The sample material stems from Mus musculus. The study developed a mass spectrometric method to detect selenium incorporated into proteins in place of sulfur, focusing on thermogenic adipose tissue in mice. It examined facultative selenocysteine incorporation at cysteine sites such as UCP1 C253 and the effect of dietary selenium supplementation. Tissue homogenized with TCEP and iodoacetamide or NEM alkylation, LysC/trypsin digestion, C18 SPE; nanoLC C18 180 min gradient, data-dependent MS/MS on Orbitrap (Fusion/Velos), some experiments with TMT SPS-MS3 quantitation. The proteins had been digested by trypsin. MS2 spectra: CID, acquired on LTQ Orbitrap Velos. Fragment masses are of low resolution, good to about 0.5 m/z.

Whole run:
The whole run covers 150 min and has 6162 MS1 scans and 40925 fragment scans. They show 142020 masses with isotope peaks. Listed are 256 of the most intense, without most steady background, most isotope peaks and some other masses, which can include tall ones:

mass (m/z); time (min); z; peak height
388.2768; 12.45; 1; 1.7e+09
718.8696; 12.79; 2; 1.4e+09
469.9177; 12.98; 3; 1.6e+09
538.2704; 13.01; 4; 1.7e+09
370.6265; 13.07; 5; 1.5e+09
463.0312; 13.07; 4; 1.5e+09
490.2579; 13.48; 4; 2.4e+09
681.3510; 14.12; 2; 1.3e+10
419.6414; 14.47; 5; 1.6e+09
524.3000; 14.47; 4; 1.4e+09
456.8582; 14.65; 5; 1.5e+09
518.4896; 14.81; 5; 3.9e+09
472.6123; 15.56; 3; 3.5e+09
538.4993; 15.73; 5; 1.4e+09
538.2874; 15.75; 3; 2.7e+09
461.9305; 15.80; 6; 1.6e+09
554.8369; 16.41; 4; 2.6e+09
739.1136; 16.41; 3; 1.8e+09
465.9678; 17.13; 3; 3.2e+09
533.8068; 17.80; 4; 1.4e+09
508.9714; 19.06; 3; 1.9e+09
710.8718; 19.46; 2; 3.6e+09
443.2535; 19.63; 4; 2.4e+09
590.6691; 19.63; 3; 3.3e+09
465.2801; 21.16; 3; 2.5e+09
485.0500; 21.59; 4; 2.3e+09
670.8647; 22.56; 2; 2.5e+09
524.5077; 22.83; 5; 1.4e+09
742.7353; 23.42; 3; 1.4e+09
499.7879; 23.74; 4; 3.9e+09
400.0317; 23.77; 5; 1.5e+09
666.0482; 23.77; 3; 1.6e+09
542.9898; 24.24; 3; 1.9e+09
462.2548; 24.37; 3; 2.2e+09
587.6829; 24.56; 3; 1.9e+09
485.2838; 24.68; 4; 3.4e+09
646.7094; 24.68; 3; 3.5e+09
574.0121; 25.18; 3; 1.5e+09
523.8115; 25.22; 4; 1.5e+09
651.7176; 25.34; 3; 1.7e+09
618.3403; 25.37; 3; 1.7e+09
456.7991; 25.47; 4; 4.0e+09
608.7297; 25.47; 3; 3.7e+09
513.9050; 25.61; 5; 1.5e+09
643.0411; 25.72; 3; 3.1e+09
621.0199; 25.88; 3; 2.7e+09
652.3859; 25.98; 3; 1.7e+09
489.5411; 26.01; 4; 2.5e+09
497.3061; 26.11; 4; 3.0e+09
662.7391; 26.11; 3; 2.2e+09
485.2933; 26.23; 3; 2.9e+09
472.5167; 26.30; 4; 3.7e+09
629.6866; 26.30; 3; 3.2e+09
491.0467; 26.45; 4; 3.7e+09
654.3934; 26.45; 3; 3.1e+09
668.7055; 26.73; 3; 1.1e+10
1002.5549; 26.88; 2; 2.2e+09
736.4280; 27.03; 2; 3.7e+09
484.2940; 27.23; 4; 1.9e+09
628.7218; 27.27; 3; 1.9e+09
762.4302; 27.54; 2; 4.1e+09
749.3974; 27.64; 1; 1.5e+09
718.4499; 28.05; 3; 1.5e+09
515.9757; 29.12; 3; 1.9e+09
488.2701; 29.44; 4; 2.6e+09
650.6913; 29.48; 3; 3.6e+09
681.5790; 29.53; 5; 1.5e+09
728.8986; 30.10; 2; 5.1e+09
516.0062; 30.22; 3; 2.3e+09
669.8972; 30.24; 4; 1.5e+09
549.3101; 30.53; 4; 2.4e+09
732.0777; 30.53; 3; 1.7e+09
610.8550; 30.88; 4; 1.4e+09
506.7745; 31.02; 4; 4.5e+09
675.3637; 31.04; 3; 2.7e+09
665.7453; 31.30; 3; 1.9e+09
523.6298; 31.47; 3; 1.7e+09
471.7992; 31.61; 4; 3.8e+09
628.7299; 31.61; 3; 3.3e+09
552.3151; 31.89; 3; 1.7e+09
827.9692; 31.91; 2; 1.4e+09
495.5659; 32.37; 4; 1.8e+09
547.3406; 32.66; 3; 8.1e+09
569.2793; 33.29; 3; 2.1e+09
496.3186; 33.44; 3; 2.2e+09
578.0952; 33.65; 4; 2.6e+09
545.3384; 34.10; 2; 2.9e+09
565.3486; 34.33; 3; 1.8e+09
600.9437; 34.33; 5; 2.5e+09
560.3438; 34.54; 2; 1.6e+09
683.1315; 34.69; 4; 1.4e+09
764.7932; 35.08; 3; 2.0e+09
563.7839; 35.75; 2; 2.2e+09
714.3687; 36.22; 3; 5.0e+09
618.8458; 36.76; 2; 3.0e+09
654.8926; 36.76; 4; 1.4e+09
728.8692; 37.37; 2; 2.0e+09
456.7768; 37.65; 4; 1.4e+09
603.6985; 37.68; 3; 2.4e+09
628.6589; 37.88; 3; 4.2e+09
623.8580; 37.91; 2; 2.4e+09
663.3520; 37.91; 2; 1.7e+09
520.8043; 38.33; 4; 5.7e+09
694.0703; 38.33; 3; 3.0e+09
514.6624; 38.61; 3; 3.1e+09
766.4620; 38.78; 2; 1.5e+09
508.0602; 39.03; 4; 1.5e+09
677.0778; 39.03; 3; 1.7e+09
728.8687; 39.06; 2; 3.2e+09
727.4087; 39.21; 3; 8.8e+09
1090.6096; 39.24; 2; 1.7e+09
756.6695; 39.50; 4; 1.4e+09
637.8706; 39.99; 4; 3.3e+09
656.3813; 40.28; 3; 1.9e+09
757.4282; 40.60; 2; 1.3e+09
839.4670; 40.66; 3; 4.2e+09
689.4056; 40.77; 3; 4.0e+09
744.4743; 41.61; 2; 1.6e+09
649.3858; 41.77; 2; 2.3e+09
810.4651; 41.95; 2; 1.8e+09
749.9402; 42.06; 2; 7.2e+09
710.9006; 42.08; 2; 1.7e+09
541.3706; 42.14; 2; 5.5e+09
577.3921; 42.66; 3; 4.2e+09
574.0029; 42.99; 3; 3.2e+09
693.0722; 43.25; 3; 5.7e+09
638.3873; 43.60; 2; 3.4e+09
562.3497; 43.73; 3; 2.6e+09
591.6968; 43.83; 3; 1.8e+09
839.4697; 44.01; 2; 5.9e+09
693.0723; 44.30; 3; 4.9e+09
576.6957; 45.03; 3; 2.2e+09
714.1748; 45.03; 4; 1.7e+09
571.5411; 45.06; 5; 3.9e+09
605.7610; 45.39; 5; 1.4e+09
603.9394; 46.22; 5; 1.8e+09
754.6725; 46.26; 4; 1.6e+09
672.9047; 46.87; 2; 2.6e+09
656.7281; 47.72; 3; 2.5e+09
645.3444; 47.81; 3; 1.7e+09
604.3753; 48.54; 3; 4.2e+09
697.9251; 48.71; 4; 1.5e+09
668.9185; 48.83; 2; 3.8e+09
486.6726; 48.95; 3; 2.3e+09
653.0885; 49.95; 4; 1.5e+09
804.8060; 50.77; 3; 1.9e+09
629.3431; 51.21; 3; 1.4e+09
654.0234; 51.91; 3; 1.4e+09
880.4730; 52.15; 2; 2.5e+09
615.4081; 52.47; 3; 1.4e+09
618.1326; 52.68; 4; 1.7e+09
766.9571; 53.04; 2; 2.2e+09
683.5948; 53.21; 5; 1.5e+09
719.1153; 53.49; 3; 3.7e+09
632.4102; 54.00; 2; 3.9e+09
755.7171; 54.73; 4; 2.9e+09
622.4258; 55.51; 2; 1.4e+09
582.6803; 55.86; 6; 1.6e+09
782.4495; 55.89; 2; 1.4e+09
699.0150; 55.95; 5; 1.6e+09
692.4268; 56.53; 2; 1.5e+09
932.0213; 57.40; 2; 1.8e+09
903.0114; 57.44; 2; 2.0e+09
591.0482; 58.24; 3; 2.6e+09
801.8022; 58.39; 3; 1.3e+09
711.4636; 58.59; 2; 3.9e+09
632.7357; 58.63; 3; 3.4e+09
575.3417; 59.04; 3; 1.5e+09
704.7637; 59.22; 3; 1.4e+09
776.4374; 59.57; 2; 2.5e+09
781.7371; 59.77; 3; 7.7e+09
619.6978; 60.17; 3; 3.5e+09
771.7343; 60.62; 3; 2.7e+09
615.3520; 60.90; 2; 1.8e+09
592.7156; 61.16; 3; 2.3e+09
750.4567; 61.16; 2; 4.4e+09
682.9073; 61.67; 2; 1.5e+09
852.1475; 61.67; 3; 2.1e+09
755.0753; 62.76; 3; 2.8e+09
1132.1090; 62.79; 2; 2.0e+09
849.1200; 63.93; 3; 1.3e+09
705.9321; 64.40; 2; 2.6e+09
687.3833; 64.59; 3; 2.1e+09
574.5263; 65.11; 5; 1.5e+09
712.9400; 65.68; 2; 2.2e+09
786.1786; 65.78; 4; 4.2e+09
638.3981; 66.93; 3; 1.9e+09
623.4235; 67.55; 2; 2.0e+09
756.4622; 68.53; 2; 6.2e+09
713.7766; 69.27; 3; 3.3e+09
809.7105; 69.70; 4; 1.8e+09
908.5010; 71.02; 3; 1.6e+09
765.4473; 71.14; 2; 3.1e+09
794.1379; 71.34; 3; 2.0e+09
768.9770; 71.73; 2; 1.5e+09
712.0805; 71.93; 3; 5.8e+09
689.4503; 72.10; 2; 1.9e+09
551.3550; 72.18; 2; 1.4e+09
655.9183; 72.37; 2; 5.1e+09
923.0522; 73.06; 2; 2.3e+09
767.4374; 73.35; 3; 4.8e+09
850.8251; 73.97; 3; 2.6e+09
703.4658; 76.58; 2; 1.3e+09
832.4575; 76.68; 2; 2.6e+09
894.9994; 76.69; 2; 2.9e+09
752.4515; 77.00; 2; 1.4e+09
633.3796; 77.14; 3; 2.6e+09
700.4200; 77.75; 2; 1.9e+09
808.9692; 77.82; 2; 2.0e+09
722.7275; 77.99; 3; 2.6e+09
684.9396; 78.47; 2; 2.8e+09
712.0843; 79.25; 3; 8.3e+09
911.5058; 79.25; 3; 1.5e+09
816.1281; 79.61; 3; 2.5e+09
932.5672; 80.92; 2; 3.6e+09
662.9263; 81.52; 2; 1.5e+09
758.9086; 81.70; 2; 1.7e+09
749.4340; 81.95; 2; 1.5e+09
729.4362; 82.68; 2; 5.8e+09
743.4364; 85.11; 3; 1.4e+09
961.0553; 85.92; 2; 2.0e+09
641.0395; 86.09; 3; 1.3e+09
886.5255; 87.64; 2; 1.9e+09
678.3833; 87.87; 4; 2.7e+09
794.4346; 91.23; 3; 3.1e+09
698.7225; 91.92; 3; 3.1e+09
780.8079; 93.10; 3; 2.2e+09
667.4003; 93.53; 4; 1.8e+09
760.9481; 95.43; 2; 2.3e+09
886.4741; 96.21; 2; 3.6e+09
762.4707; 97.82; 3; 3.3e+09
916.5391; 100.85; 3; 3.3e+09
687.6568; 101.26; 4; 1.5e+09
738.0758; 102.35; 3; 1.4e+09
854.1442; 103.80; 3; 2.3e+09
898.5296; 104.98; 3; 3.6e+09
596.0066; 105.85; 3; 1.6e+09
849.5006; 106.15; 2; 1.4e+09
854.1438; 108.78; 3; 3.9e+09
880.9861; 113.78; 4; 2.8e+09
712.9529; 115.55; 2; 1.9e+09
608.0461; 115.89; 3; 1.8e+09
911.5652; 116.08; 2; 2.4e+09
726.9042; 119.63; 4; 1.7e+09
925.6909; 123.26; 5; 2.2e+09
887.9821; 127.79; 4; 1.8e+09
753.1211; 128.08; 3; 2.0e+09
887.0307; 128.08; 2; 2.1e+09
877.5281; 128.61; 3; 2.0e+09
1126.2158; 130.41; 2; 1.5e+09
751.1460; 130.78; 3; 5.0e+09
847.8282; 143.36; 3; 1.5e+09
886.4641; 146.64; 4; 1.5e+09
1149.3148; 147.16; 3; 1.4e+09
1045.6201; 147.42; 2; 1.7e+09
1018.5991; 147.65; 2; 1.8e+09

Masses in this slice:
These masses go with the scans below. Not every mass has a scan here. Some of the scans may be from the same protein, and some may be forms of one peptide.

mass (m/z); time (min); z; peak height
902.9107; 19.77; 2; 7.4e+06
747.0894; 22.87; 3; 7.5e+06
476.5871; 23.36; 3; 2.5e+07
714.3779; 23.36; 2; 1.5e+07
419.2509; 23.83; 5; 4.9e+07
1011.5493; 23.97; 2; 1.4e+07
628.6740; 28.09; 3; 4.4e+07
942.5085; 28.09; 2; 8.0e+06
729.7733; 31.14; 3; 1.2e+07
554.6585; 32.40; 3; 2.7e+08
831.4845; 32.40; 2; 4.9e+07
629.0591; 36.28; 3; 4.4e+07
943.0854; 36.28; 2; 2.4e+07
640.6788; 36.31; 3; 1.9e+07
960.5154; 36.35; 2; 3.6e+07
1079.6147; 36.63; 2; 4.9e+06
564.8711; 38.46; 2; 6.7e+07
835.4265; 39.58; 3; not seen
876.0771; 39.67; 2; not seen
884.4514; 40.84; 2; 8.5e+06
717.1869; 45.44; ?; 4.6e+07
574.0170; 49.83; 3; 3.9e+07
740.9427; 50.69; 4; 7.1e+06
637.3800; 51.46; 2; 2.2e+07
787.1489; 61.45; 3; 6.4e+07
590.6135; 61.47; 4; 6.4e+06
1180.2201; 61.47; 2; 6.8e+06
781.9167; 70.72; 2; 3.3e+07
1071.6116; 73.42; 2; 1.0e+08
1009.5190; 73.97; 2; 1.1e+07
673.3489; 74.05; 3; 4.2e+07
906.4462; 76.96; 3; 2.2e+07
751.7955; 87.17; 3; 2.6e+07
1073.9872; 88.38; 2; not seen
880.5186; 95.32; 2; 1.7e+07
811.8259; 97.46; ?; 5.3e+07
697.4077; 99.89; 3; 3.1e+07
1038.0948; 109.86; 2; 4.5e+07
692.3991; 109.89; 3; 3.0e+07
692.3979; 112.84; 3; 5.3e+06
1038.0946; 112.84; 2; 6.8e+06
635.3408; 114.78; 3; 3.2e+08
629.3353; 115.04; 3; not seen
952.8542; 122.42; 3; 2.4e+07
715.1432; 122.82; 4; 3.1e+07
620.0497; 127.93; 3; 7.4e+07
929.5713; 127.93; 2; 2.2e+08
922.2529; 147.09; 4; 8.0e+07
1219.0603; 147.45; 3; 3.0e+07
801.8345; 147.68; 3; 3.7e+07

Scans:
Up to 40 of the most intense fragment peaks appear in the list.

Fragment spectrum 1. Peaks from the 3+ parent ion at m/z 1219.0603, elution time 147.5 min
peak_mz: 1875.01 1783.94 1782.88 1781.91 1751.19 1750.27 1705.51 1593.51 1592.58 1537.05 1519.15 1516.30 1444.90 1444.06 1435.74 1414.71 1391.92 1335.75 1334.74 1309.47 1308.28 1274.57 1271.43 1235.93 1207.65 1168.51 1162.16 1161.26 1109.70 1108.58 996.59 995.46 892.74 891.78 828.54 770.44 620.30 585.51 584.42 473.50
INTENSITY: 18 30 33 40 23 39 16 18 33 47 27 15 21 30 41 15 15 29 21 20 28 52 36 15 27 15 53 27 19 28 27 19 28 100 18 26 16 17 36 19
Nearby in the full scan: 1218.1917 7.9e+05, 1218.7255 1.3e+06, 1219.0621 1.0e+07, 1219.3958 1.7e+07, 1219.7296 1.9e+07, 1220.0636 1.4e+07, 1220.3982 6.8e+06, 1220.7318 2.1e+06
Call: (tmt)-QLLWGPALLITPVLEPGK(tmt)TEVTGYFPK(tmt), 0.99
Protein: Lysosomal alpha-glucosidase (Gaa, P70699)
Annotation:
mz,ion
1274.57,y19^2
1435.74,b11
1781.91,y12
584.42,b3
1782.88,y12 isotope
1108.58,b8
1308.28,b20^2
1161.26,y17^2
770.44,b4
1334.74,b10
1109.70,b8 isotope
995.46,b7
585.51,b3 isotope
620.30,y3
1414.71,y22^2

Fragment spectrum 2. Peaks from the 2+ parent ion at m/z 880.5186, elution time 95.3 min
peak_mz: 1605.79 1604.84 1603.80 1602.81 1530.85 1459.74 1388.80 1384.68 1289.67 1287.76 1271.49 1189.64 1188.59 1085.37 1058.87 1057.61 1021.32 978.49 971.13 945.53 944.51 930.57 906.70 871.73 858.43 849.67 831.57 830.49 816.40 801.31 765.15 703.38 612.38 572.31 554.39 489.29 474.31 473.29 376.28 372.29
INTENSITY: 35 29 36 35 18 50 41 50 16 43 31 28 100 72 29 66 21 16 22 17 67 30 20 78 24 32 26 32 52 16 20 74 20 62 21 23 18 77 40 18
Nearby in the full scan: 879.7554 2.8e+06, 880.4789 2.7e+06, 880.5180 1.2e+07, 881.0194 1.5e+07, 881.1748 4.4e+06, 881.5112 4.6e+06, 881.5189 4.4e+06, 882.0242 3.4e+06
Call: (tmt)-AATVMINC(nem)LLK(tmt), 0.99
Protein: Maestro heat-like repeat-containing protein family member 1 (Mroh1, E0CZ22)
Annotation:
mz,ion
1188.59,y7
871.73,precursor-H2O^2
473.29,b3
703.38,b5
944.51,y5
1057.61,y6
572.31,b4
816.40,b6
1459.74,y10
1384.68,b10
1287.76,y8
1388.80,y9
376.28,y1
830.49,y4
930.57,b7
1189.64,y7 isotope
489.29,y2
554.39,b4-H2O
474.31,b3 isotope
372.29,b2
945.53,y5 isotope

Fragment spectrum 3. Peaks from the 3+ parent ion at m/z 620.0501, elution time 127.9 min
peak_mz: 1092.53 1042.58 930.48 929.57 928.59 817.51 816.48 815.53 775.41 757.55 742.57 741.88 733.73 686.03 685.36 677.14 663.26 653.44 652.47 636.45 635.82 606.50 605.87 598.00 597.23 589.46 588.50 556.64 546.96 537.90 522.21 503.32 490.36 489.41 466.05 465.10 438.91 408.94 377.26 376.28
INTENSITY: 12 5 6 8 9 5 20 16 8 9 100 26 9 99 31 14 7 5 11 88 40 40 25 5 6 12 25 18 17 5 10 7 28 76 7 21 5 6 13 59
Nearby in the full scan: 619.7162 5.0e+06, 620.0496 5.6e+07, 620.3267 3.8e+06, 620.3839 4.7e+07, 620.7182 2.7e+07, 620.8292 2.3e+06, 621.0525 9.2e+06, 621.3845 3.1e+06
Call: (tmt)-LLPVYLNC(nem)VLK(tmt), 0.99
Protein: SEC24 homolog C, COPII coat complex component (Sec24c, G3X972)
Annotation:
mz,ion
489.41,y2
376.28,y1
635.82,b8^2
685.36,b9^2
490.36,y2 isotope
741.88,b10^2
588.50,y3
465.10,b6^2
816.48,y4
815.53,b5
377.26,y1 isotope
589.46,y3 isotope
652.47,b4
522.21,y6^2 or b7^2
928.59,b6
1042.58,b7
817.51,y4 isotope

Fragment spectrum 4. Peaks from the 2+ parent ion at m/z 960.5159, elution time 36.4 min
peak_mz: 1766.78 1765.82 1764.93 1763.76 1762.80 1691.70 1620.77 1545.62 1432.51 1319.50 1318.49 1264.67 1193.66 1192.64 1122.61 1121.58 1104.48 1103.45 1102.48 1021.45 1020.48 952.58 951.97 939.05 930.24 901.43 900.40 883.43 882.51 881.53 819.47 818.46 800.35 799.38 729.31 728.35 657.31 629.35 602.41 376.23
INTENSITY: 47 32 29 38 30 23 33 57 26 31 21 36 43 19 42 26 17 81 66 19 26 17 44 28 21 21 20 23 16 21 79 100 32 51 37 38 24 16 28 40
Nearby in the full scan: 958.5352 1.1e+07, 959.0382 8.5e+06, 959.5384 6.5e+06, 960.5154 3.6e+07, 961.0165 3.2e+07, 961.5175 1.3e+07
Call: (tmt)-AC(nem)QAATSDSELLK(tmt), 0.99
Protein: Talin-2 (Tln2, Q71LX4)
Annotation:
mz,ion
818.46,y5
1102.48,b8
799.38,b5
376.23,y1
728.35,b4
800.35,b5 isotope
602.41,y3
1020.48,y7
1121.58,y8
657.31,b3
883.43,b6-NH3
1318.49,b10
900.40,b6
1021.45,y7 isotope
1192.64,y9
629.35,a3

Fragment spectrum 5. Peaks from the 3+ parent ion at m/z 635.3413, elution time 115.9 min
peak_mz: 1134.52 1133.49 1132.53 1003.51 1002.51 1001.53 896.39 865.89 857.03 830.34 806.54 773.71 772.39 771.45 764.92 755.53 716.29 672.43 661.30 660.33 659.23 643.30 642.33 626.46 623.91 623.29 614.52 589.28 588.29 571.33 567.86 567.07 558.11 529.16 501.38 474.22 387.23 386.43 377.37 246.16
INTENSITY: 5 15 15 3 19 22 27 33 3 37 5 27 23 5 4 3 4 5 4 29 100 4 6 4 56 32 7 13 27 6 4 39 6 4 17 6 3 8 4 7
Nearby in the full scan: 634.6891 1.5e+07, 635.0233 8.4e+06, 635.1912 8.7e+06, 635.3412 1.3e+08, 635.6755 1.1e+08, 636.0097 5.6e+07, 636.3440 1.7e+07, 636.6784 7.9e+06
Call: (tmt)-LLDTVDDMLANDIAR, 0.99
Protein: EH domain-containing protein 1 (Ehd1, Q9WVK4)
Annotation:
mz,ion
659.23,y6
567.07,b8^2 or y10^2
830.34,b13^2
865.89,b14^2
623.29,b9^2
660.33,y6 isotope
588.29,y5
773.71,b12^2
772.39,y7
1001.53,b7
501.38,b7^2
1133.49,y10
1132.53,b8
589.28,y5 isotope
386.43,b5^2 or y7^2
614.52,b9-H2O^2
246.16,y2
571.33,b3
474.22,y4
642.33,y6-NH3
771.45,b5
672.43,b4
1134.52,y10 isotope

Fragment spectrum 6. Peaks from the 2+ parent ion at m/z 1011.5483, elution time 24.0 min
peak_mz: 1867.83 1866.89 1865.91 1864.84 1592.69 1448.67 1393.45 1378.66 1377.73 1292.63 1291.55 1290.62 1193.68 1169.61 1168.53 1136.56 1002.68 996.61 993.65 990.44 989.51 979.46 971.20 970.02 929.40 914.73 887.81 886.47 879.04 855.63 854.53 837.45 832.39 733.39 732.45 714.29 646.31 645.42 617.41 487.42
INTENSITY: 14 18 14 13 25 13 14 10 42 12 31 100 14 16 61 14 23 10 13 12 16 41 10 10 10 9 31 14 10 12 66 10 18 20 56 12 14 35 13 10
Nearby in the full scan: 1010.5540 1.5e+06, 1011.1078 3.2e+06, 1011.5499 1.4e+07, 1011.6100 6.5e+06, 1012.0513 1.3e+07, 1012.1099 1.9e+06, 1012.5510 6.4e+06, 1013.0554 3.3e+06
Call: (tmt)-SIGSASPGPGQPPLSSPTR, 0.90
Protein: Palmitoyltransferase ZDHHC5 (Zdhhc5, Q8VDZ4)
Annotation:
mz,ion
1290.62,y13
854.53,y8
1168.53,b11
732.45,b6
1377.73,y14
645.42,b5
1291.55,y13 isotope
1592.69,y17
1002.68,precursor-H2O^2
733.39,b6 isotope
1169.61,b11 isotope
1193.68,y12
1136.56,y11
646.31,b5 isotope
886.47,b8
617.41,a5
1448.67,y15
855.63,y8 isotope
714.29,b6-H2O
1378.66,y14 isotope
837.45,y8-NH3
487.42,b3

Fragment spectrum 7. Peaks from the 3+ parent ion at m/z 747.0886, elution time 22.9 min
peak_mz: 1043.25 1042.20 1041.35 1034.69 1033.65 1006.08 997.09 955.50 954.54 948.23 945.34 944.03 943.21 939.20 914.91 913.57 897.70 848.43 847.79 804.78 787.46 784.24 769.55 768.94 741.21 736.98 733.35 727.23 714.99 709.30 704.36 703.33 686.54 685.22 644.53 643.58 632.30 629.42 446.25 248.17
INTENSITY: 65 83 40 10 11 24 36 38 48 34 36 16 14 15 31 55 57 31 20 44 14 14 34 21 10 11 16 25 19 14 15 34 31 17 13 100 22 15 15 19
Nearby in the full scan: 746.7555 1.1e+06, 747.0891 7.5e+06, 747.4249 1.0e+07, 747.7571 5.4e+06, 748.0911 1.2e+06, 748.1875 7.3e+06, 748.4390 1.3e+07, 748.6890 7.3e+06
Call: (tmt)-DASEAPAGK(tmt)PALQVPSSR, 0.99
Protein: WAS/WASL-interacting protein family member 2 (Wipf2, Q6PEV3)
Annotation:
mz,ion
643.58,b9^2
897.70,b14^2
954.54,y9
804.78,y14^2
948.23,y17^2
703.33,b5
848.43,b13^2
727.23,b11^2
632.30,b4
768.94,y13^2
685.22,y11^2 or b5-H2O
939.20,y17-H2O^2
704.36,b5 isotope
446.25,y4
784.24,b12^2
741.21,precursor-H2O^3

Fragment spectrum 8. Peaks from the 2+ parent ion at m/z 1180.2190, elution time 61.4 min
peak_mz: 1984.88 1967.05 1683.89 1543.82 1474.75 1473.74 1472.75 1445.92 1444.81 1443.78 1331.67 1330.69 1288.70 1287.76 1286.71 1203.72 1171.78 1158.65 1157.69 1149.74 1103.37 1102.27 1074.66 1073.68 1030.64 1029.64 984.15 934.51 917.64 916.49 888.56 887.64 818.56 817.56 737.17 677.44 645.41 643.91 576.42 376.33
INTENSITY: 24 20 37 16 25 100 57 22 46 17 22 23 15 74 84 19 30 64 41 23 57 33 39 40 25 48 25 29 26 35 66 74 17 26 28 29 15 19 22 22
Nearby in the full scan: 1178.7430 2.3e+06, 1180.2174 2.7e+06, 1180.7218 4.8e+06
Call: (tmt)-TK(tmt)EVLQEWPLTTVK(tmt), 0.99
Protein: Talin-2 (Tln2, Q71LX4)
Annotation:
mz,ion
1286.71,b7
887.64,y6
1287.76,b7 isotope
1472.75,b8
1029.64,b5
1157.69,b6
1073.68,y7
916.49,b4
677.44,y4
737.17,b8^2
817.56,b3
917.64,b4 isotope
1030.64,b5 isotope
1330.69,y9
376.33,y1
1331.67,y9 isotope
576.42,y3
1967.05,b13-NH3
643.91,b7^2
818.56,b3 isotope
1443.78,y10

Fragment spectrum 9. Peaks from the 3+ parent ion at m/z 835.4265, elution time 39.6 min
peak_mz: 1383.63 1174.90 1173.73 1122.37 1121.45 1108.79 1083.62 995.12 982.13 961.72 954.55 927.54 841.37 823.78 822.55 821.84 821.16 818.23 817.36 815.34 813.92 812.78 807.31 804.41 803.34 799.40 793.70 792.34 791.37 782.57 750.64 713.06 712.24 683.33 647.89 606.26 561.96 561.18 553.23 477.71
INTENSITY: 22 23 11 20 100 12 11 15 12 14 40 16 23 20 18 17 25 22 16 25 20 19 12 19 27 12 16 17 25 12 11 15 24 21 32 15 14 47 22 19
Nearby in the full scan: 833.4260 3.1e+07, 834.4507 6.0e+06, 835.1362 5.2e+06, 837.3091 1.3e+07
Call: (tmt)-EAPWQIQETAPPSTWPHSGR, 0.90
Protein: Multidrug resistance-associated protein 1 (Abcc1, O35379)
Annotation:
mz,ion
1121.45,y10
561.18,y10^2
954.55,b6
712.24,y13^2
841.37,b5
1383.63,b10
553.23,y5
683.33,b10-H2O^2
1122.37,y10 isotope

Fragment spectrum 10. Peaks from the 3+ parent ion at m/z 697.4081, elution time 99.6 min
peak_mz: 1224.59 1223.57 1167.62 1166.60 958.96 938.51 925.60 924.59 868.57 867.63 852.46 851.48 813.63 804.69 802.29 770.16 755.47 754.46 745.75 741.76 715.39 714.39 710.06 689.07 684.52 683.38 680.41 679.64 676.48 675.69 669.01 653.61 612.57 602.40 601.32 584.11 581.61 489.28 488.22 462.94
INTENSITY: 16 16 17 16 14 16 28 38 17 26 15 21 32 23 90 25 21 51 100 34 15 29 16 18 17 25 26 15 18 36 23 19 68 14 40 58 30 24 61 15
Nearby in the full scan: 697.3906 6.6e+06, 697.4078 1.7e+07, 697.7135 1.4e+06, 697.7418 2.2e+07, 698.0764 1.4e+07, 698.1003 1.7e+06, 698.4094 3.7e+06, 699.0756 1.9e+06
Call: (tmt)-LAVVAALGPMSHLLPSER, 0.99
Protein: Maestro heat-like repeat-containing protein family member 1 (Mroh1, E0CZ22)
Annotation:
mz,ion
745.75,b13^2
802.29,b14^2
612.57,y11^2
488.22,y4
584.11,y10^2
754.46,b6
601.32,y5
924.59,b8
714.39,y6
925.60,b8 isotope
867.63,b7
683.38,b5
489.28,y4 isotope
669.01,y12^2
755.47,b6 isotope
851.48,y7
689.07,b12^2
868.57,b7 isotope
938.51,y8
1166.60,y10
1223.57,y11
715.39,y6 isotope
462.94,b8^2
602.40,y5 isotope
958.96,b17^2

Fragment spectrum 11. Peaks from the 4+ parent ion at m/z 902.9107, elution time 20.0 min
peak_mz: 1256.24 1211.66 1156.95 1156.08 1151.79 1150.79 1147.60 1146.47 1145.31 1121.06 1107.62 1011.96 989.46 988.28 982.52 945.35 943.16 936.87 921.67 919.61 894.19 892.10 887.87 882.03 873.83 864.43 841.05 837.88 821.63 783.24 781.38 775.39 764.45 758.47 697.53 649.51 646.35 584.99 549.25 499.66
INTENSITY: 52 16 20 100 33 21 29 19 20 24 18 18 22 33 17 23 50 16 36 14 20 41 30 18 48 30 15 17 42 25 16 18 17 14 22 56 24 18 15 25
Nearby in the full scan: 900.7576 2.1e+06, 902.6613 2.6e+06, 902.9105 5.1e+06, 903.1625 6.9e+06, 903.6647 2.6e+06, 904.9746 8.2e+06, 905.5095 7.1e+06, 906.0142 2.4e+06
Call: (tmt)-TAM(ox)S(fo)TPHVAEPAENEHDEQDENGAEASAELR, 0.45 / (tmt)-TAM(ox)ST(fo)PHVAEPAENEHDEQDENGAEASAELR, 0.25 / (tmt)-T(fo)AM(ox)STPHVAEPAENEHDEQDENGAEASAELR, 0.10 / other, 0.20
Protein: Moesin (Msn, P26041), if the peptide is right
Annotation under the best match:
mz,ion
1156.08,y21^2
1256.24,y23^2
988.28,b16^2
646.35,y6
775.39,y7
1107.62,y20^2
837.88,y23^3
1211.66,y22-H2O^2
549.25,b3

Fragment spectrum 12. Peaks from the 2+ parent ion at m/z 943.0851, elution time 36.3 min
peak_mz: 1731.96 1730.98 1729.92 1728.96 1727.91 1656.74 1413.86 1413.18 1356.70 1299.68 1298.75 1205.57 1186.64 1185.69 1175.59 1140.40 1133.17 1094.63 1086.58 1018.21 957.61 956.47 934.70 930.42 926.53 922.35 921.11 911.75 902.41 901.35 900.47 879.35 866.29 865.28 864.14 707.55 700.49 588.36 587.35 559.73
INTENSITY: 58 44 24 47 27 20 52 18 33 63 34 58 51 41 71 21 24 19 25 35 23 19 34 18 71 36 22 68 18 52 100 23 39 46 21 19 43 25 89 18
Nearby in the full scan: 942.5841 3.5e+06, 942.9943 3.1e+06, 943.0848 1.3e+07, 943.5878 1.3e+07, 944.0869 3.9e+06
Call: (tmt)-K(tmt)LC(nem)GTVLGGPK(tmt), 0.99
Protein: Cathepsin B (Ctsb, P10605)
Annotation:
mz,ion
900.47,y7
587.35,y4
901.35,y7 isotope
700.49,b2 or y5
1185.69,y9 or b6
1298.75,y10
588.36,y4 isotope
1086.58,b5
957.61,y8

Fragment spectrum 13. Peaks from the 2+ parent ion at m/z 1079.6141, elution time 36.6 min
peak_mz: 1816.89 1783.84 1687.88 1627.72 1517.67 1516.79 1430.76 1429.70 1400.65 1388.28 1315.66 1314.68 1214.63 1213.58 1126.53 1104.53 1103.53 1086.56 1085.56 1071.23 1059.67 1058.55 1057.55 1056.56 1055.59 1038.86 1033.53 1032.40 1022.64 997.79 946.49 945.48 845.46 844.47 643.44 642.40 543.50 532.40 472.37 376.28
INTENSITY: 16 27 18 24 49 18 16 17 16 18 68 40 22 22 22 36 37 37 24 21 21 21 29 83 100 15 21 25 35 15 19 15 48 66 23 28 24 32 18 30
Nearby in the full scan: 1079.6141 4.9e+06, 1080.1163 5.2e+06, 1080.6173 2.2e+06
Call: (tmt)-IEAVSDTSAPQAQVGVK(tmt), 0.99
Protein: RNA polymerase II-associated protein 3 (Rpap3, Q9D706)
Annotation:
mz,ion
1055.59,y8
1056.56,y8 isotope
844.47,b6
1314.68,y11
1103.53,b9
532.40,y3
376.28,y1
642.40,b4
1032.40,b8
1085.56,b9-H2O
1213.58,y10
1126.53,y9
472.37,b2
1516.79,y13
1429.70,y12
1430.76,y12 isotope
945.48,b7

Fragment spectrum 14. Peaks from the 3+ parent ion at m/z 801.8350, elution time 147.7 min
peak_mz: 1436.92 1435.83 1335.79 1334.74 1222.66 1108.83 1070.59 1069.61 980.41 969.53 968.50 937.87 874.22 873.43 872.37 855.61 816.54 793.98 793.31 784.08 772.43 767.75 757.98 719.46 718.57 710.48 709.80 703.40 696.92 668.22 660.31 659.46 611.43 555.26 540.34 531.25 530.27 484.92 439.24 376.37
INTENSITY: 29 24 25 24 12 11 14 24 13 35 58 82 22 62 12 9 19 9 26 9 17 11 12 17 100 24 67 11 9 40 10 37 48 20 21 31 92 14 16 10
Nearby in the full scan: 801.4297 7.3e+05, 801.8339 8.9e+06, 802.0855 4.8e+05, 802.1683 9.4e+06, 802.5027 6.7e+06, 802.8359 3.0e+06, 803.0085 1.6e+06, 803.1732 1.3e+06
Relative to scan 1, the neutral mass is about 1251.68 Da lighter. The peaks in common include that scan's b10 and b11. Shifted by that mass: scan 1's y12 to 530.27 (y3 here).
Call: (tmt)-QLLWGPALLITPVLEPGK(tmt), 0.90
Protein: Lysosomal alpha-glucosidase (Gaa, P70699)
Annotation:
mz,ion
718.57,b11^2
530.27,y3
937.87,b15^2
873.43,b14^2
968.50,y7
611.43,b9^2
668.22,b10^2
659.46,y4
969.53,y7 isotope
531.25,y3 isotope
1435.83,b11
1069.61,y8
1334.74,b10
816.54,b13^2
772.43,y5
484.92,y7^2
1070.59,y8 isotope
757.98,b12-H2O^2
660.31,y4 isotope
376.37,y1

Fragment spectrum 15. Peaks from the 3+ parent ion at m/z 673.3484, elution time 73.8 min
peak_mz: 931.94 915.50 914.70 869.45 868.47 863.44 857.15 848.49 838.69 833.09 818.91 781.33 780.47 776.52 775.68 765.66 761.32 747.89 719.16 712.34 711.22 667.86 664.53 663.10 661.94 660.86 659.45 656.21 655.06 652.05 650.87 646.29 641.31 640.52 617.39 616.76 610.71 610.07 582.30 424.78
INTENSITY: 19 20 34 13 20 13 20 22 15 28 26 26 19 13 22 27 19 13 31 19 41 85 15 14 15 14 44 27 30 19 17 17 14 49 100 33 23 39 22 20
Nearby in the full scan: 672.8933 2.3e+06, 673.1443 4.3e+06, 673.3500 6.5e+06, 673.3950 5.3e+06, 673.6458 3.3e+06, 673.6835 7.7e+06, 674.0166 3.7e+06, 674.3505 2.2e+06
Call: (tmt)-ILALC(nem)MGNHELYMR, 0.99
Protein: Moesin (Msn, P26041) (or a close relative)
Annotation:
mz,ion
640.52,b4
711.22,y5
719.16,b10^2
848.49,y6
775.68,b11^2
582.30,y4
868.47,b5
424.78,y6^2
857.15,b12^2
712.34,y5 isotope
838.69,y13^2
869.45,b5 isotope

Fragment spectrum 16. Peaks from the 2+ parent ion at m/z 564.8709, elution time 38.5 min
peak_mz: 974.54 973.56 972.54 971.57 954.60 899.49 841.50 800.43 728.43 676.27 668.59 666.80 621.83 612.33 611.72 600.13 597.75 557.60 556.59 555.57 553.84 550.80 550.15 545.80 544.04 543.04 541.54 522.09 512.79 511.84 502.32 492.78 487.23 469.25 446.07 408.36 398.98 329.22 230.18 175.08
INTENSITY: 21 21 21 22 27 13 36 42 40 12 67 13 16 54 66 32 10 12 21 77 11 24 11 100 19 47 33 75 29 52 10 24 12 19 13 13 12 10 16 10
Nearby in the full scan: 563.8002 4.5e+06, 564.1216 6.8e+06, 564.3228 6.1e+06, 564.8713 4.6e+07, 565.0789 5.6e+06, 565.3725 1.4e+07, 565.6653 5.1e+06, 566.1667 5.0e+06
Call: (tmt)-VGTLQILR, 0.99
Protein: Maestro heat-like repeat-containing protein family member 1 (Mroh1, E0CZ22)
Annotation:
mz,ion
555.57,precursor-H2O^2
800.43,y7
728.43,b5
841.50,b6
954.60,b7
469.25,b3-H2O
487.23,b3
329.22,b1
175.08,y1

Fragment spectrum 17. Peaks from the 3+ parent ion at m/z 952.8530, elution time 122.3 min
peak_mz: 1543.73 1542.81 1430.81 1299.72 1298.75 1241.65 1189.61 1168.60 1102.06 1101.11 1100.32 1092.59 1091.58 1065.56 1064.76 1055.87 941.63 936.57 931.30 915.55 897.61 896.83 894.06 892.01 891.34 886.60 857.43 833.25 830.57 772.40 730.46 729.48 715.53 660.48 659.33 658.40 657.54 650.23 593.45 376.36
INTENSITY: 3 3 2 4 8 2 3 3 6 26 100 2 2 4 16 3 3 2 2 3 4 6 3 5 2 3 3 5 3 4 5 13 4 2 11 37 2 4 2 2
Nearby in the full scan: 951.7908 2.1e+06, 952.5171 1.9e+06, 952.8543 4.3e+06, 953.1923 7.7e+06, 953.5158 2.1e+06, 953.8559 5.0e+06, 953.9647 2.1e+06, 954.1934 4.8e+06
Call: (tmt)-AVTESINQLIMLC(nem)TQQAPGQK(tmt), 0.90
Protein: Talin-2 (Tln2, Q71LX4)
Annotation:
mz,ion
1100.32,b17^2
658.40,y4
1064.76,b16^2
729.48,y5
659.33,y4 isotope
1298.75,b10
730.46,y5 isotope
715.53,b11^2
1299.72,b10 isotope
1542.81,b12
1543.73,b12 isotope
830.57,b6
857.43,y6
936.57,b14^2
376.36,y1

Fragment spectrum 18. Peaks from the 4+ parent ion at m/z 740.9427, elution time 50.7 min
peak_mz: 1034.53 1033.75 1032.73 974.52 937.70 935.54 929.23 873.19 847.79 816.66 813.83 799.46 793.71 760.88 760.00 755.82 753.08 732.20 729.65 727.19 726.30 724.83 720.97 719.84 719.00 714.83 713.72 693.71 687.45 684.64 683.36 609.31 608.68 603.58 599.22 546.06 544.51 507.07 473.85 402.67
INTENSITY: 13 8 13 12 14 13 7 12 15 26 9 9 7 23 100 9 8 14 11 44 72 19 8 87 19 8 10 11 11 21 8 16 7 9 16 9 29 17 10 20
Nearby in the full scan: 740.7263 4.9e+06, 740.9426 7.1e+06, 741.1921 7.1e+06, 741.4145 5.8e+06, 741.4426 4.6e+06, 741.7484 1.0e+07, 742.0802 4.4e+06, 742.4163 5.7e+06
Call: (tmt)-ESQISAEIELLPTN(deam)DK(tmt)K(tmt)K(tmt), 0.95
Protein: AP-2 complex subunit mu (Ap2m1, P84091)
Annotation:
mz,ion
760.00,y7^2
816.66,y8^2
609.31,b9^2
937.70,y10^2
974.52,b7
873.19,y9^2
687.45,b4
603.58,y4^2

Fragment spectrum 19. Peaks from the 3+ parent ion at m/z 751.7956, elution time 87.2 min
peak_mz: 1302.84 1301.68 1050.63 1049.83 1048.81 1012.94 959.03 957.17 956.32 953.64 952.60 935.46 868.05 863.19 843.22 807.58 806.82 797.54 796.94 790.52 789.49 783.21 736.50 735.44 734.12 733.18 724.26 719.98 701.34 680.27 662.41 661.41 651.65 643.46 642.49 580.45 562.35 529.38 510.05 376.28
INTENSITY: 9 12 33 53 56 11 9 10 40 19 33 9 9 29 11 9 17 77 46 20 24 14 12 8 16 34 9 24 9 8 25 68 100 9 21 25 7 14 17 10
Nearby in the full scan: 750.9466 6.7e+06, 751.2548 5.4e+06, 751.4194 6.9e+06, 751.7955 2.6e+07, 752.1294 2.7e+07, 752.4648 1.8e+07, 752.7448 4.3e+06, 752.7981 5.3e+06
Call: (tmt)-LSVLFYPWK(tmt)PTSK(tmt), 0.99
Protein: Beta-mannosidase (Manba, Q8K2I4)
Annotation:
mz,ion
651.65,y7^2
661.41,y4
796.94,b9^2
956.32,y12^2
733.18,y8^2
952.60,b6
863.19,y10^2
662.41,y4 isotope
789.49,b5
642.49,b4
953.64,b6 isotope
510.05,y5^2
806.82,y9^2
529.38,b3
1301.68,y7
376.28,y1
1302.84,y7 isotope

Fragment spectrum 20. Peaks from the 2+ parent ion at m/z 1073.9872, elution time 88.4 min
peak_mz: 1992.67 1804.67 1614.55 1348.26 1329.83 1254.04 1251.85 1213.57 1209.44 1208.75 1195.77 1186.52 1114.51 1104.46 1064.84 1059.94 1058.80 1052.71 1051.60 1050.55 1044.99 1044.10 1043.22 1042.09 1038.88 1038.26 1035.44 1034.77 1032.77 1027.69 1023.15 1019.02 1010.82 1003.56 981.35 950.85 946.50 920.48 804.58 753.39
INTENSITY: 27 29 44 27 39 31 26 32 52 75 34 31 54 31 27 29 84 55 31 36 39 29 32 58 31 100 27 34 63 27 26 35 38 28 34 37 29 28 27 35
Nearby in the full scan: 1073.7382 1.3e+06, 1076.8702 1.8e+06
Call: (tmt)-LC(nem)C(nem)SC(nem)ISWNPSSSR, 0.90
Protein: Nucleoporin SEH1 (Seh1l, Q8R2U0)
Annotation:
mz,ion
1114.51,b5
1209.44,b6-H2O
1614.55,b9
1804.67,y13
920.48,y8
1064.84,precursor-H2O^2

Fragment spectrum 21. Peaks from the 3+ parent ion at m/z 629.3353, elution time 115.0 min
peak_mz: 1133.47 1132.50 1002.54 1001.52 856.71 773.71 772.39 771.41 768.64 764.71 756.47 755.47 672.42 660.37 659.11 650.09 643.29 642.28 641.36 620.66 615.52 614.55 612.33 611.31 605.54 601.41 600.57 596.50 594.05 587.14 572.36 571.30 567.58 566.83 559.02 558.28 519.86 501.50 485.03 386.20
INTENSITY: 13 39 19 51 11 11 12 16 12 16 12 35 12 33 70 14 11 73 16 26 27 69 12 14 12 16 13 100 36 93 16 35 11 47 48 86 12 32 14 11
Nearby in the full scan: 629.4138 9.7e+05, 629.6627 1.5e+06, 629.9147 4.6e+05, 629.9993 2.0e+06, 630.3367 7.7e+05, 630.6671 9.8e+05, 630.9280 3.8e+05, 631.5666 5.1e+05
Call: (tmt)-LLDTVDDMLAND(-h2o)IAR, 0.40 / other, 0.60
Protein: EH domain-containing protein 1 (Ehd1, Q9WVK4), if the peptide is right
Annotation:
mz,ion
558.28,y10^2
659.11,b10^2
614.55,b9-H2O^2
1001.52,b7
566.83,b8^2
1132.50,b8
755.47,b12-H2O^2
571.30,b3
501.50,b7^2
1002.54,b7 isotope
771.41,b5
572.36,b3 isotope
764.71,b12^2
641.36,y6
1133.47,b8 isotope
672.42,b4
856.71,b14^2
386.20,b5^2

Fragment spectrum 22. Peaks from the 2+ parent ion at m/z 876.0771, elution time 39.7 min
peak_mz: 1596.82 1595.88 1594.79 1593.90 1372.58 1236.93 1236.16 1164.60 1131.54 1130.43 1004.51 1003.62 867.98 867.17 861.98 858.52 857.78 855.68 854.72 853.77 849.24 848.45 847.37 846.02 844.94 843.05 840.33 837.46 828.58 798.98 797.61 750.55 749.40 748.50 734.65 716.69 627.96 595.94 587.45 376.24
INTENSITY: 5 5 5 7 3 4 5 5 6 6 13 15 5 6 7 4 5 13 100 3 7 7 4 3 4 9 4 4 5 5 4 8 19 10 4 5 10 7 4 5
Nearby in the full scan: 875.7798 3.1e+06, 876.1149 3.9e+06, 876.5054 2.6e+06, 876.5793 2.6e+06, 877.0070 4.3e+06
Call: (tmt)-K(tmt)TLITFVNK(tmt), 0.90
Protein: Alpha-parvin (Parva, Q9EPC1)
Annotation:
mz,ion
867.17,precursor-H2O^2
1164.60,y8
376.24,y1
587.45,b1
837.46,y5

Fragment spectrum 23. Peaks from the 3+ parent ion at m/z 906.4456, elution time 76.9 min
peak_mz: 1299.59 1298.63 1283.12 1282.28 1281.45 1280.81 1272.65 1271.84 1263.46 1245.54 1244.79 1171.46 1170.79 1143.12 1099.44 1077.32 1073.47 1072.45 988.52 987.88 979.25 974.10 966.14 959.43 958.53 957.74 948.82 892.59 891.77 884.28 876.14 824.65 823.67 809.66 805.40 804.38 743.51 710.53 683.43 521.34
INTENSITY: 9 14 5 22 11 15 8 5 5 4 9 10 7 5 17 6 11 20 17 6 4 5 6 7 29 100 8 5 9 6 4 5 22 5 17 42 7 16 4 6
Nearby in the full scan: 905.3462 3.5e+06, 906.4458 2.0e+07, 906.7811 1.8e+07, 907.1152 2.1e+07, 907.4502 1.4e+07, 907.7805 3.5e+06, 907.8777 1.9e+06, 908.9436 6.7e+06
Call: (tmt)-FGSPADSWWRPEPTMPPTSWR, 0.99
Protein: ATP-dependent RNA helicase DHX30 (Dhx30, Q99PU8)
Annotation:
mz,ion
957.74,y15^2
804.38,b6
823.67,b12^2
1072.45,y9
1099.44,y18^2
805.40,b6 isotope
710.53,b10^2
1298.63,y11
1073.47,y9 isotope
1171.46,y20^2
1299.59,y11 isotope
948.82,y15-H2O^2 or y15-NH3^2
743.51,y6
521.34,b3
987.88,b15^2

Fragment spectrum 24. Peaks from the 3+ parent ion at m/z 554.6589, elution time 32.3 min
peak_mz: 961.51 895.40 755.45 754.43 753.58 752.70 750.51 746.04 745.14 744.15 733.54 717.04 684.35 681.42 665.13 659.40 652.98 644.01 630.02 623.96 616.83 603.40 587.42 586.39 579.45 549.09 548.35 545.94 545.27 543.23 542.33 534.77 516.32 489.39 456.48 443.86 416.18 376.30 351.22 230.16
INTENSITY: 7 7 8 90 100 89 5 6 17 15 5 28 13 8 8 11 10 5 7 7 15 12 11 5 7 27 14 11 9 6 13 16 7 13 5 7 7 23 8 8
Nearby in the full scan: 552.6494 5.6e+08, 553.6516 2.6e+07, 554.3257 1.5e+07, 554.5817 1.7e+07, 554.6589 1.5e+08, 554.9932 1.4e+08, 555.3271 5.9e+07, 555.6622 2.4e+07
Call: (tmt)-WERPNFNIK(tmt), 0.99
Protein: Large ribosomal subunit protein bL19m (Mrpl19, Q9D338)
Annotation:
mz,ion
376.30,y1
684.35,b3-NH3
489.39,y2
603.40,y3
587.42,b7^2
545.27,b2
351.22,b3^2
961.51,y6
416.18,b1
623.96,y8^2
644.01,b8^2
733.54,y4-NH3
750.51,y4
586.39,y3-NH3

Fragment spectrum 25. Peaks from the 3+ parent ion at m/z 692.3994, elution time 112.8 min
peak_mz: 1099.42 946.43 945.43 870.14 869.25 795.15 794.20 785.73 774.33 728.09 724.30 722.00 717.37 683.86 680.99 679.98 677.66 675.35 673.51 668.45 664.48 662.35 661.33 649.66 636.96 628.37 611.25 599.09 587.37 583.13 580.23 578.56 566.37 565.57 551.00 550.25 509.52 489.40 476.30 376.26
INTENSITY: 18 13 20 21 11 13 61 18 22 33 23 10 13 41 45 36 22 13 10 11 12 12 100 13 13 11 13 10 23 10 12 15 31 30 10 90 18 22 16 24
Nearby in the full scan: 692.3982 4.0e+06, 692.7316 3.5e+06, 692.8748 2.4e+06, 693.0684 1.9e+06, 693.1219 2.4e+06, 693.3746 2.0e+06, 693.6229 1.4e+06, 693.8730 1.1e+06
Call: (tmt)-ALTLFQNINNC(nem)LK(tmt), 0.90
Protein: Armadillo repeat-containing protein 10 (Armc10, Q9D0L7)
Annotation:
mz,ion
794.20,b11^2
679.98,b10^2
376.26,y1
724.30,y9^2
489.40,y2
945.43,y5
509.52,b7^2
717.37,y3
946.43,y5 isotope
628.37,b4

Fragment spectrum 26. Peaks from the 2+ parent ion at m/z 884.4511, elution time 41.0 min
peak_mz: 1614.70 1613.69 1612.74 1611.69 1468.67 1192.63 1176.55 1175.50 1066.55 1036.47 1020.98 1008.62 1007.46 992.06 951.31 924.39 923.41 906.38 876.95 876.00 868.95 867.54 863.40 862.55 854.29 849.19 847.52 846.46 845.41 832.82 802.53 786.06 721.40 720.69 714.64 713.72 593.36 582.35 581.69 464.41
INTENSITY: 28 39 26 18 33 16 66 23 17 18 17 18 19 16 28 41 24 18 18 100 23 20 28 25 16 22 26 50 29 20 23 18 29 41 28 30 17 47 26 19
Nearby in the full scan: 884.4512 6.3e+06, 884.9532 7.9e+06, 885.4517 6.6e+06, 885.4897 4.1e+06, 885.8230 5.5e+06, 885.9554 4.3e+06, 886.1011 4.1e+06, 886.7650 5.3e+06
Call: (tmt)-AYEGGSELGGWSLGR, 0.90
Protein: Inactive carboxypeptidase-like protein X2 (Cpxm2, Q9D2L5)
Annotation:
mz,ion
845.41,y8
923.41,b7
1175.50,y12
464.41,b2
1036.47,b8
593.36,b3

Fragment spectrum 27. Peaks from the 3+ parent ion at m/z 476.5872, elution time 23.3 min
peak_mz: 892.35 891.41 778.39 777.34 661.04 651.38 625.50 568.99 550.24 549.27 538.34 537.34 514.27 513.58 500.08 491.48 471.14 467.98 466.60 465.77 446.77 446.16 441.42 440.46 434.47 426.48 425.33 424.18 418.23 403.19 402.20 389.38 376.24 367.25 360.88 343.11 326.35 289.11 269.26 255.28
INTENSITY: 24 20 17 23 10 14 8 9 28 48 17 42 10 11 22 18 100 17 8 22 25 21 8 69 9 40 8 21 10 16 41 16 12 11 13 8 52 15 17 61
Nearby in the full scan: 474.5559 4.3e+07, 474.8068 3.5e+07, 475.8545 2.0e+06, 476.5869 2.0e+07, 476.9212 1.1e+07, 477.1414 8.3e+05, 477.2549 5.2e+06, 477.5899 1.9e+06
Call: (tmt)-HGINC(nem)FINR, 0.99
Protein: T-complex protein 1 subunit beta (Cct2, P80314)
Annotation:
mz,ion
440.46,b5^2
326.35,b4^2
549.27,y4
537.34,b3
402.20,y3
777.34,y5
446.16,y6^2
424.18,b2
891.41,y6
269.26,b3^2
538.34,b3 isotope
389.38,y5^2
289.11,y2
651.38,b4
513.58,b6^2
367.25,b1

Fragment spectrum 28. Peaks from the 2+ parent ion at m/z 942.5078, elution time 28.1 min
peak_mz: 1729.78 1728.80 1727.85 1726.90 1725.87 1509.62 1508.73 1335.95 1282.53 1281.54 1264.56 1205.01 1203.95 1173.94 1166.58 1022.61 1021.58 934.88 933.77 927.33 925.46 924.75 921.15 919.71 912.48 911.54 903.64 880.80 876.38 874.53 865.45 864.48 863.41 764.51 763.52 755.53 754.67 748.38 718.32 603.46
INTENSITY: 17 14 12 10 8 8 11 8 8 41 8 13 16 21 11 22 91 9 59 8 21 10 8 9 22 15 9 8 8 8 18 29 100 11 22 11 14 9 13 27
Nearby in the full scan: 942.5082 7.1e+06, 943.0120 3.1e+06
Call: (tmt)-EQFNDFRDLNK(tmt), 0.99
Protein: Reticulocalbin-1 (Rcn1, Q05186)
Annotation:
mz,ion
863.41,b5
1021.58,y6
933.77,precursor-H2O^2
1281.54,b8
864.48,b5 isotope
603.46,y3
763.52,y10^2
1022.61,y6 isotope
718.32,y4
1508.73,b10
1166.58,b7
748.38,b4
1509.62,b10 isotope
1282.53,b8 isotope
1264.56,b8-NH3
874.53,y5

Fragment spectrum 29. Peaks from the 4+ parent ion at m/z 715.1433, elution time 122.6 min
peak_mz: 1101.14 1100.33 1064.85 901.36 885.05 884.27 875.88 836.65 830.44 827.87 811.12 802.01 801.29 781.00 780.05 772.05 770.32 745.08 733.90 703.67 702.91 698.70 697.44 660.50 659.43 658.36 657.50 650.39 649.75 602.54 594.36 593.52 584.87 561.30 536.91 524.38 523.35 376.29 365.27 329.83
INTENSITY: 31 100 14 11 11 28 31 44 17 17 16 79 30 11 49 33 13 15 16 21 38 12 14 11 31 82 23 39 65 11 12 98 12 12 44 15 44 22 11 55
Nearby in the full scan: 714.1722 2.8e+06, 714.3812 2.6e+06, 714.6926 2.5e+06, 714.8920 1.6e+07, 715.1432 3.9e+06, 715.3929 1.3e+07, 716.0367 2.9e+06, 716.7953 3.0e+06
Call: (tmt)-AVTESINQLIMLC(nem)TQQAPGQK(tmt) isolated at M+1, 0.90
Protein: Talin-2 (Tln2, Q71LX4)
Annotation:
mz,ion
1100.33,b17^2
658.36,y4
649.75,b10^2
329.83,y4^2
780.05,y11^2
836.65,y12^2
772.05,b12^2
659.43,y4 isotope
376.29,y1
830.44,b6
1064.85,b16^2
561.30,y3
365.27,y5^2

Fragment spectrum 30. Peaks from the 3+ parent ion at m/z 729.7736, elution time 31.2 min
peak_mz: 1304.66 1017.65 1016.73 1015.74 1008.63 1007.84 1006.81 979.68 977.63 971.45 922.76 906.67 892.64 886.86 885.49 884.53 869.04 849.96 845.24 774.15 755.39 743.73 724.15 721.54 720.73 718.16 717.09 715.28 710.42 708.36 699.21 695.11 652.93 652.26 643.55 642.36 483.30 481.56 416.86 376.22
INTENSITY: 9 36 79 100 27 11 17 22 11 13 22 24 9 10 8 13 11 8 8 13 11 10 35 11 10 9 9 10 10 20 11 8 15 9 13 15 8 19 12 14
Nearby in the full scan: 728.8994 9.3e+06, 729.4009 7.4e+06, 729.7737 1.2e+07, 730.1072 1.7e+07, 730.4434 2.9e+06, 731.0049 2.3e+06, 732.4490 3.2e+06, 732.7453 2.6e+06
Call: (tmt)-NANLIEVNEEVK(tmt)K(tmt), 0.99
Protein: Vacuolar fusion protein CCZ1 homolog (Ccz1, Q8C1Y8)
Annotation:
mz,ion
724.15,precursor-H2O^3
906.67,b12^2
922.76,y12^2
481.56,y4^2
642.36,b4
376.22,y1
884.53,b6
416.86,y3^2
755.39,b5
886.86,y11^2
652.26,y7^2
717.09,y8^2
885.49,b6 isotope
483.30,b7-H2O^2

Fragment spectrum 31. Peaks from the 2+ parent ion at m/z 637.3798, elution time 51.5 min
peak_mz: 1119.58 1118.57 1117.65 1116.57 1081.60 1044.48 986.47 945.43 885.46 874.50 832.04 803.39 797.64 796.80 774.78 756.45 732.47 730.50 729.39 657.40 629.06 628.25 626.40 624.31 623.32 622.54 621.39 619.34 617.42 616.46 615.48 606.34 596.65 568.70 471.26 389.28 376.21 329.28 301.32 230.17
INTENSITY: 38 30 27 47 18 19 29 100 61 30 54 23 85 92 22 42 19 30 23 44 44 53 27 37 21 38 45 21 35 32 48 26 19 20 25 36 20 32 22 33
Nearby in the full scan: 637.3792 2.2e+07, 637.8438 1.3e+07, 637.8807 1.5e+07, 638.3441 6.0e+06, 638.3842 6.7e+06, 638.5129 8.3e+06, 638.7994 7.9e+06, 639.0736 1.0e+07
Call: (tmt)-VAAWVETLR, 0.99
Protein: CDKN2A-interacting protein (Cdkn2aip, Q8BI72)
Annotation:
mz,ion
945.43,y8
885.46,b6
628.25,precursor-H2O^2
657.40,b4
756.45,b5
389.28,y3
617.42,y5
329.28,b1
874.50,y7
986.47,b7
471.26,b3
803.39,y6
301.32,a1
1081.60,b8-H2O

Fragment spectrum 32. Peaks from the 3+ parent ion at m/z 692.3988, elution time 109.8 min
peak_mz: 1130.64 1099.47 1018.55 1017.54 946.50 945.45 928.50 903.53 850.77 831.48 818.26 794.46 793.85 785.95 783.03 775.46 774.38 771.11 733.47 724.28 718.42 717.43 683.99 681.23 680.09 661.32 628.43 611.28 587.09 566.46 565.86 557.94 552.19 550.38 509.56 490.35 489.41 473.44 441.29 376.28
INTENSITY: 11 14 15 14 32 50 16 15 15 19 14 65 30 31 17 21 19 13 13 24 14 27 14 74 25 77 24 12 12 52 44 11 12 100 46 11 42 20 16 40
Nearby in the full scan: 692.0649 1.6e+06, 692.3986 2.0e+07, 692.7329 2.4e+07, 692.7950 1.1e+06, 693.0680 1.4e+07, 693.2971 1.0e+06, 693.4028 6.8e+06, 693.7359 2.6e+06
The same precursor as scan 25, but 3 min earlier. Shared peaks include scan 25's b7^2, b10^2, b11^2, y1, y2, y3, y5 and y9^2.
Call: (tmt)-ALTLFQNINNC(nem)LK(tmt), 0.99
Protein: Armadillo repeat-containing protein 10 (Armc10, Q9D0L7)
Annotation:
mz,ion
945.45,y5
509.56,b7^2
565.86,b8^2
489.41,y2
376.28,y1
946.50,y5 isotope
793.85,b11^2
717.43,y3
680.09,b10^2
628.43,b4
724.28,y9^2
775.46,b5
473.44,y5^2
831.48,y4
928.50,y5-NH3
850.77,b12^2
903.53,b6
1017.54,b7
718.42,y3 isotope
587.09,y7^2
490.35,y2 isotope
1130.64,b8

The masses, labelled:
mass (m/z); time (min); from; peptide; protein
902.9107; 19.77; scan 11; (tmt)-TAM(ox)S(fo)TPHVAEPAENEHDEQDENGAEASAELR (only a guess); Msn, if the peptide is right
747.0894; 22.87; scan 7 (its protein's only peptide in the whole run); (tmt)-DASEAPAGK(tmt)PALQVPSSR; Wipf2 (rests on one peptide)
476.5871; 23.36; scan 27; (tmt)-HGINC(nem)FINR; Cct2
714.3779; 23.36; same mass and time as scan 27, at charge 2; (tmt)-HGINC(nem)FINR; Cct2
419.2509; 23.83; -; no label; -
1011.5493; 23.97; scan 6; (tmt)-SIGSASPGPGQPPLSSPTR; Zdhhc5
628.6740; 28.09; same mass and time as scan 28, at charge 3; (tmt)-EQFNDFRDLNK(tmt); Rcn1
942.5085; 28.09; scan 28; (tmt)-EQFNDFRDLNK(tmt); Rcn1
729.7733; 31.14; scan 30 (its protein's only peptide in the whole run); (tmt)-NANLIEVNEEVK(tmt)K(tmt); Ccz1 (rests on one peptide)
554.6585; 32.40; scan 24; (tmt)-WERPNFNIK(tmt); Mrpl19
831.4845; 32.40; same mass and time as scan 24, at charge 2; (tmt)-WERPNFNIK(tmt); Mrpl19
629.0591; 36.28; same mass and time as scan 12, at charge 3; (tmt)-K(tmt)LC(nem)GTVLGGPK(tmt); Ctsb
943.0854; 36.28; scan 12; (tmt)-K(tmt)LC(nem)GTVLGGPK(tmt); Ctsb
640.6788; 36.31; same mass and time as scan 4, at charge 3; (tmt)-AC(nem)QAATSDSELLK(tmt); Tln2
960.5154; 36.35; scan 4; (tmt)-AC(nem)QAATSDSELLK(tmt); Tln2
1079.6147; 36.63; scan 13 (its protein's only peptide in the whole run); (tmt)-IEAVSDTSAPQAQVGVK(tmt); Rpap3 (rests on one peptide)
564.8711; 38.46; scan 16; (tmt)-VGTLQILR; Mroh1
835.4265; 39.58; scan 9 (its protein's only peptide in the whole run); (tmt)-EAPWQIQETAPPSTWPHSGR; Abcc1 (rests on one peptide)
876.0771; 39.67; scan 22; (tmt)-K(tmt)TLITFVNK(tmt); Parva
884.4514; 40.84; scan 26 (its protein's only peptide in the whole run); (tmt)-AYEGGSELGGWSLGR; Cpxm2 (rests on one peptide)
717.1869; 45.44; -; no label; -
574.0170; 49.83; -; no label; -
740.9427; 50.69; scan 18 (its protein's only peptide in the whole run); (tmt)-ESQISAEIELLPTN(deam)DK(tmt)K(tmt)K(tmt); Ap2m1 (rests on one peptide)
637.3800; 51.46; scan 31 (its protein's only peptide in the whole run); (tmt)-VAAWVETLR; Cdkn2aip (rests on one peptide)
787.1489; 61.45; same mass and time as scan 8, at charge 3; (tmt)-TK(tmt)EVLQEWPLTTVK(tmt); Tln2
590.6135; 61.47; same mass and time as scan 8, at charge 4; (tmt)-TK(tmt)EVLQEWPLTTVK(tmt); Tln2
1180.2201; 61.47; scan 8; (tmt)-TK(tmt)EVLQEWPLTTVK(tmt); Tln2
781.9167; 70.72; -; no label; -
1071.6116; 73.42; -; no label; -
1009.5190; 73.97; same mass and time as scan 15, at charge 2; (tmt)-ILALC(nem)MGNHELYMR; Msn (or a close relative)
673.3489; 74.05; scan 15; (tmt)-ILALC(nem)MGNHELYMR; Msn (or a close relative)
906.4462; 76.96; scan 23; (tmt)-FGSPADSWWRPEPTMPPTSWR; Dhx30
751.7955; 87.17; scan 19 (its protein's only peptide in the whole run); (tmt)-LSVLFYPWK(tmt)PTSK(tmt); Manba (rests on one peptide)
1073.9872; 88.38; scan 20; (tmt)-LC(nem)C(nem)SC(nem)ISWNPSSSR; Seh1l
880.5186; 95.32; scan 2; (tmt)-AATVMINC(nem)LLK(tmt); Mroh1
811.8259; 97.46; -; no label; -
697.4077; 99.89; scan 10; (tmt)-LAVVAALGPMSHLLPSER; Mroh1
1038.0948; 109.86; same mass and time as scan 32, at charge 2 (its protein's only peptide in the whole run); (tmt)-ALTLFQNINNC(nem)LK(tmt); Armc10 (rests on one peptide)
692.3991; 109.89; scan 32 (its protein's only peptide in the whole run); (tmt)-ALTLFQNINNC(nem)LK(tmt); Armc10 (rests on one peptide)
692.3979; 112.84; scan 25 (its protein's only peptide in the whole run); (tmt)-ALTLFQNINNC(nem)LK(tmt); Armc10 (rests on one peptide)
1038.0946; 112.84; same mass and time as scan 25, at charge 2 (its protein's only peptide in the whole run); (tmt)-ALTLFQNINNC(nem)LK(tmt); Armc10 (rests on one peptide)
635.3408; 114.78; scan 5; (tmt)-LLDTVDDMLANDIAR; Ehd1
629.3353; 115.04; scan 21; (tmt)-LLDTVDDMLAND(-h2o)IAR (only a guess); Ehd1, if the peptide is right
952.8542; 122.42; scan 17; (tmt)-AVTESINQLIMLC(nem)TQQAPGQK(tmt); Tln2
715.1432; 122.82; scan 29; (tmt)-AVTESINQLIMLC(nem)TQQAPGQK(tmt) isolated at M+1; Tln2
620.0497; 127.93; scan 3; (tmt)-LLPVYLNC(nem)VLK(tmt); Sec24c
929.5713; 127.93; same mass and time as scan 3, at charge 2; (tmt)-LLPVYLNC(nem)VLK(tmt); Sec24c
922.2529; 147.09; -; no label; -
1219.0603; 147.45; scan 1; (tmt)-QLLWGPALLITPVLEPGK(tmt)TEVTGYFPK(tmt); Gaa
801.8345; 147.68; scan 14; (tmt)-QLLWGPALLITPVLEPGK(tmt); Gaa

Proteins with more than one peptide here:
- Scans 1 and 14: 2 peptides of Lysosomal alpha-glucosidase (Gaa, P70699). These scans cover residues 743-769 of its 953 residues.
- Scans 2, 10 and 16: 3 peptides of Maestro heat-like repeat-containing protein family member 1 (Mroh1, E0CZ22). These scans cover residues 241-258, 367-374 and 1071-1081 of its 1640 residues.
- Scans 4, 8, 17 and 29: 3 peptides of Talin-2 (Tln2, Q71LX4). These scans cover residues 347-360, 757-769 and 1344-1364 of its 2375 residues.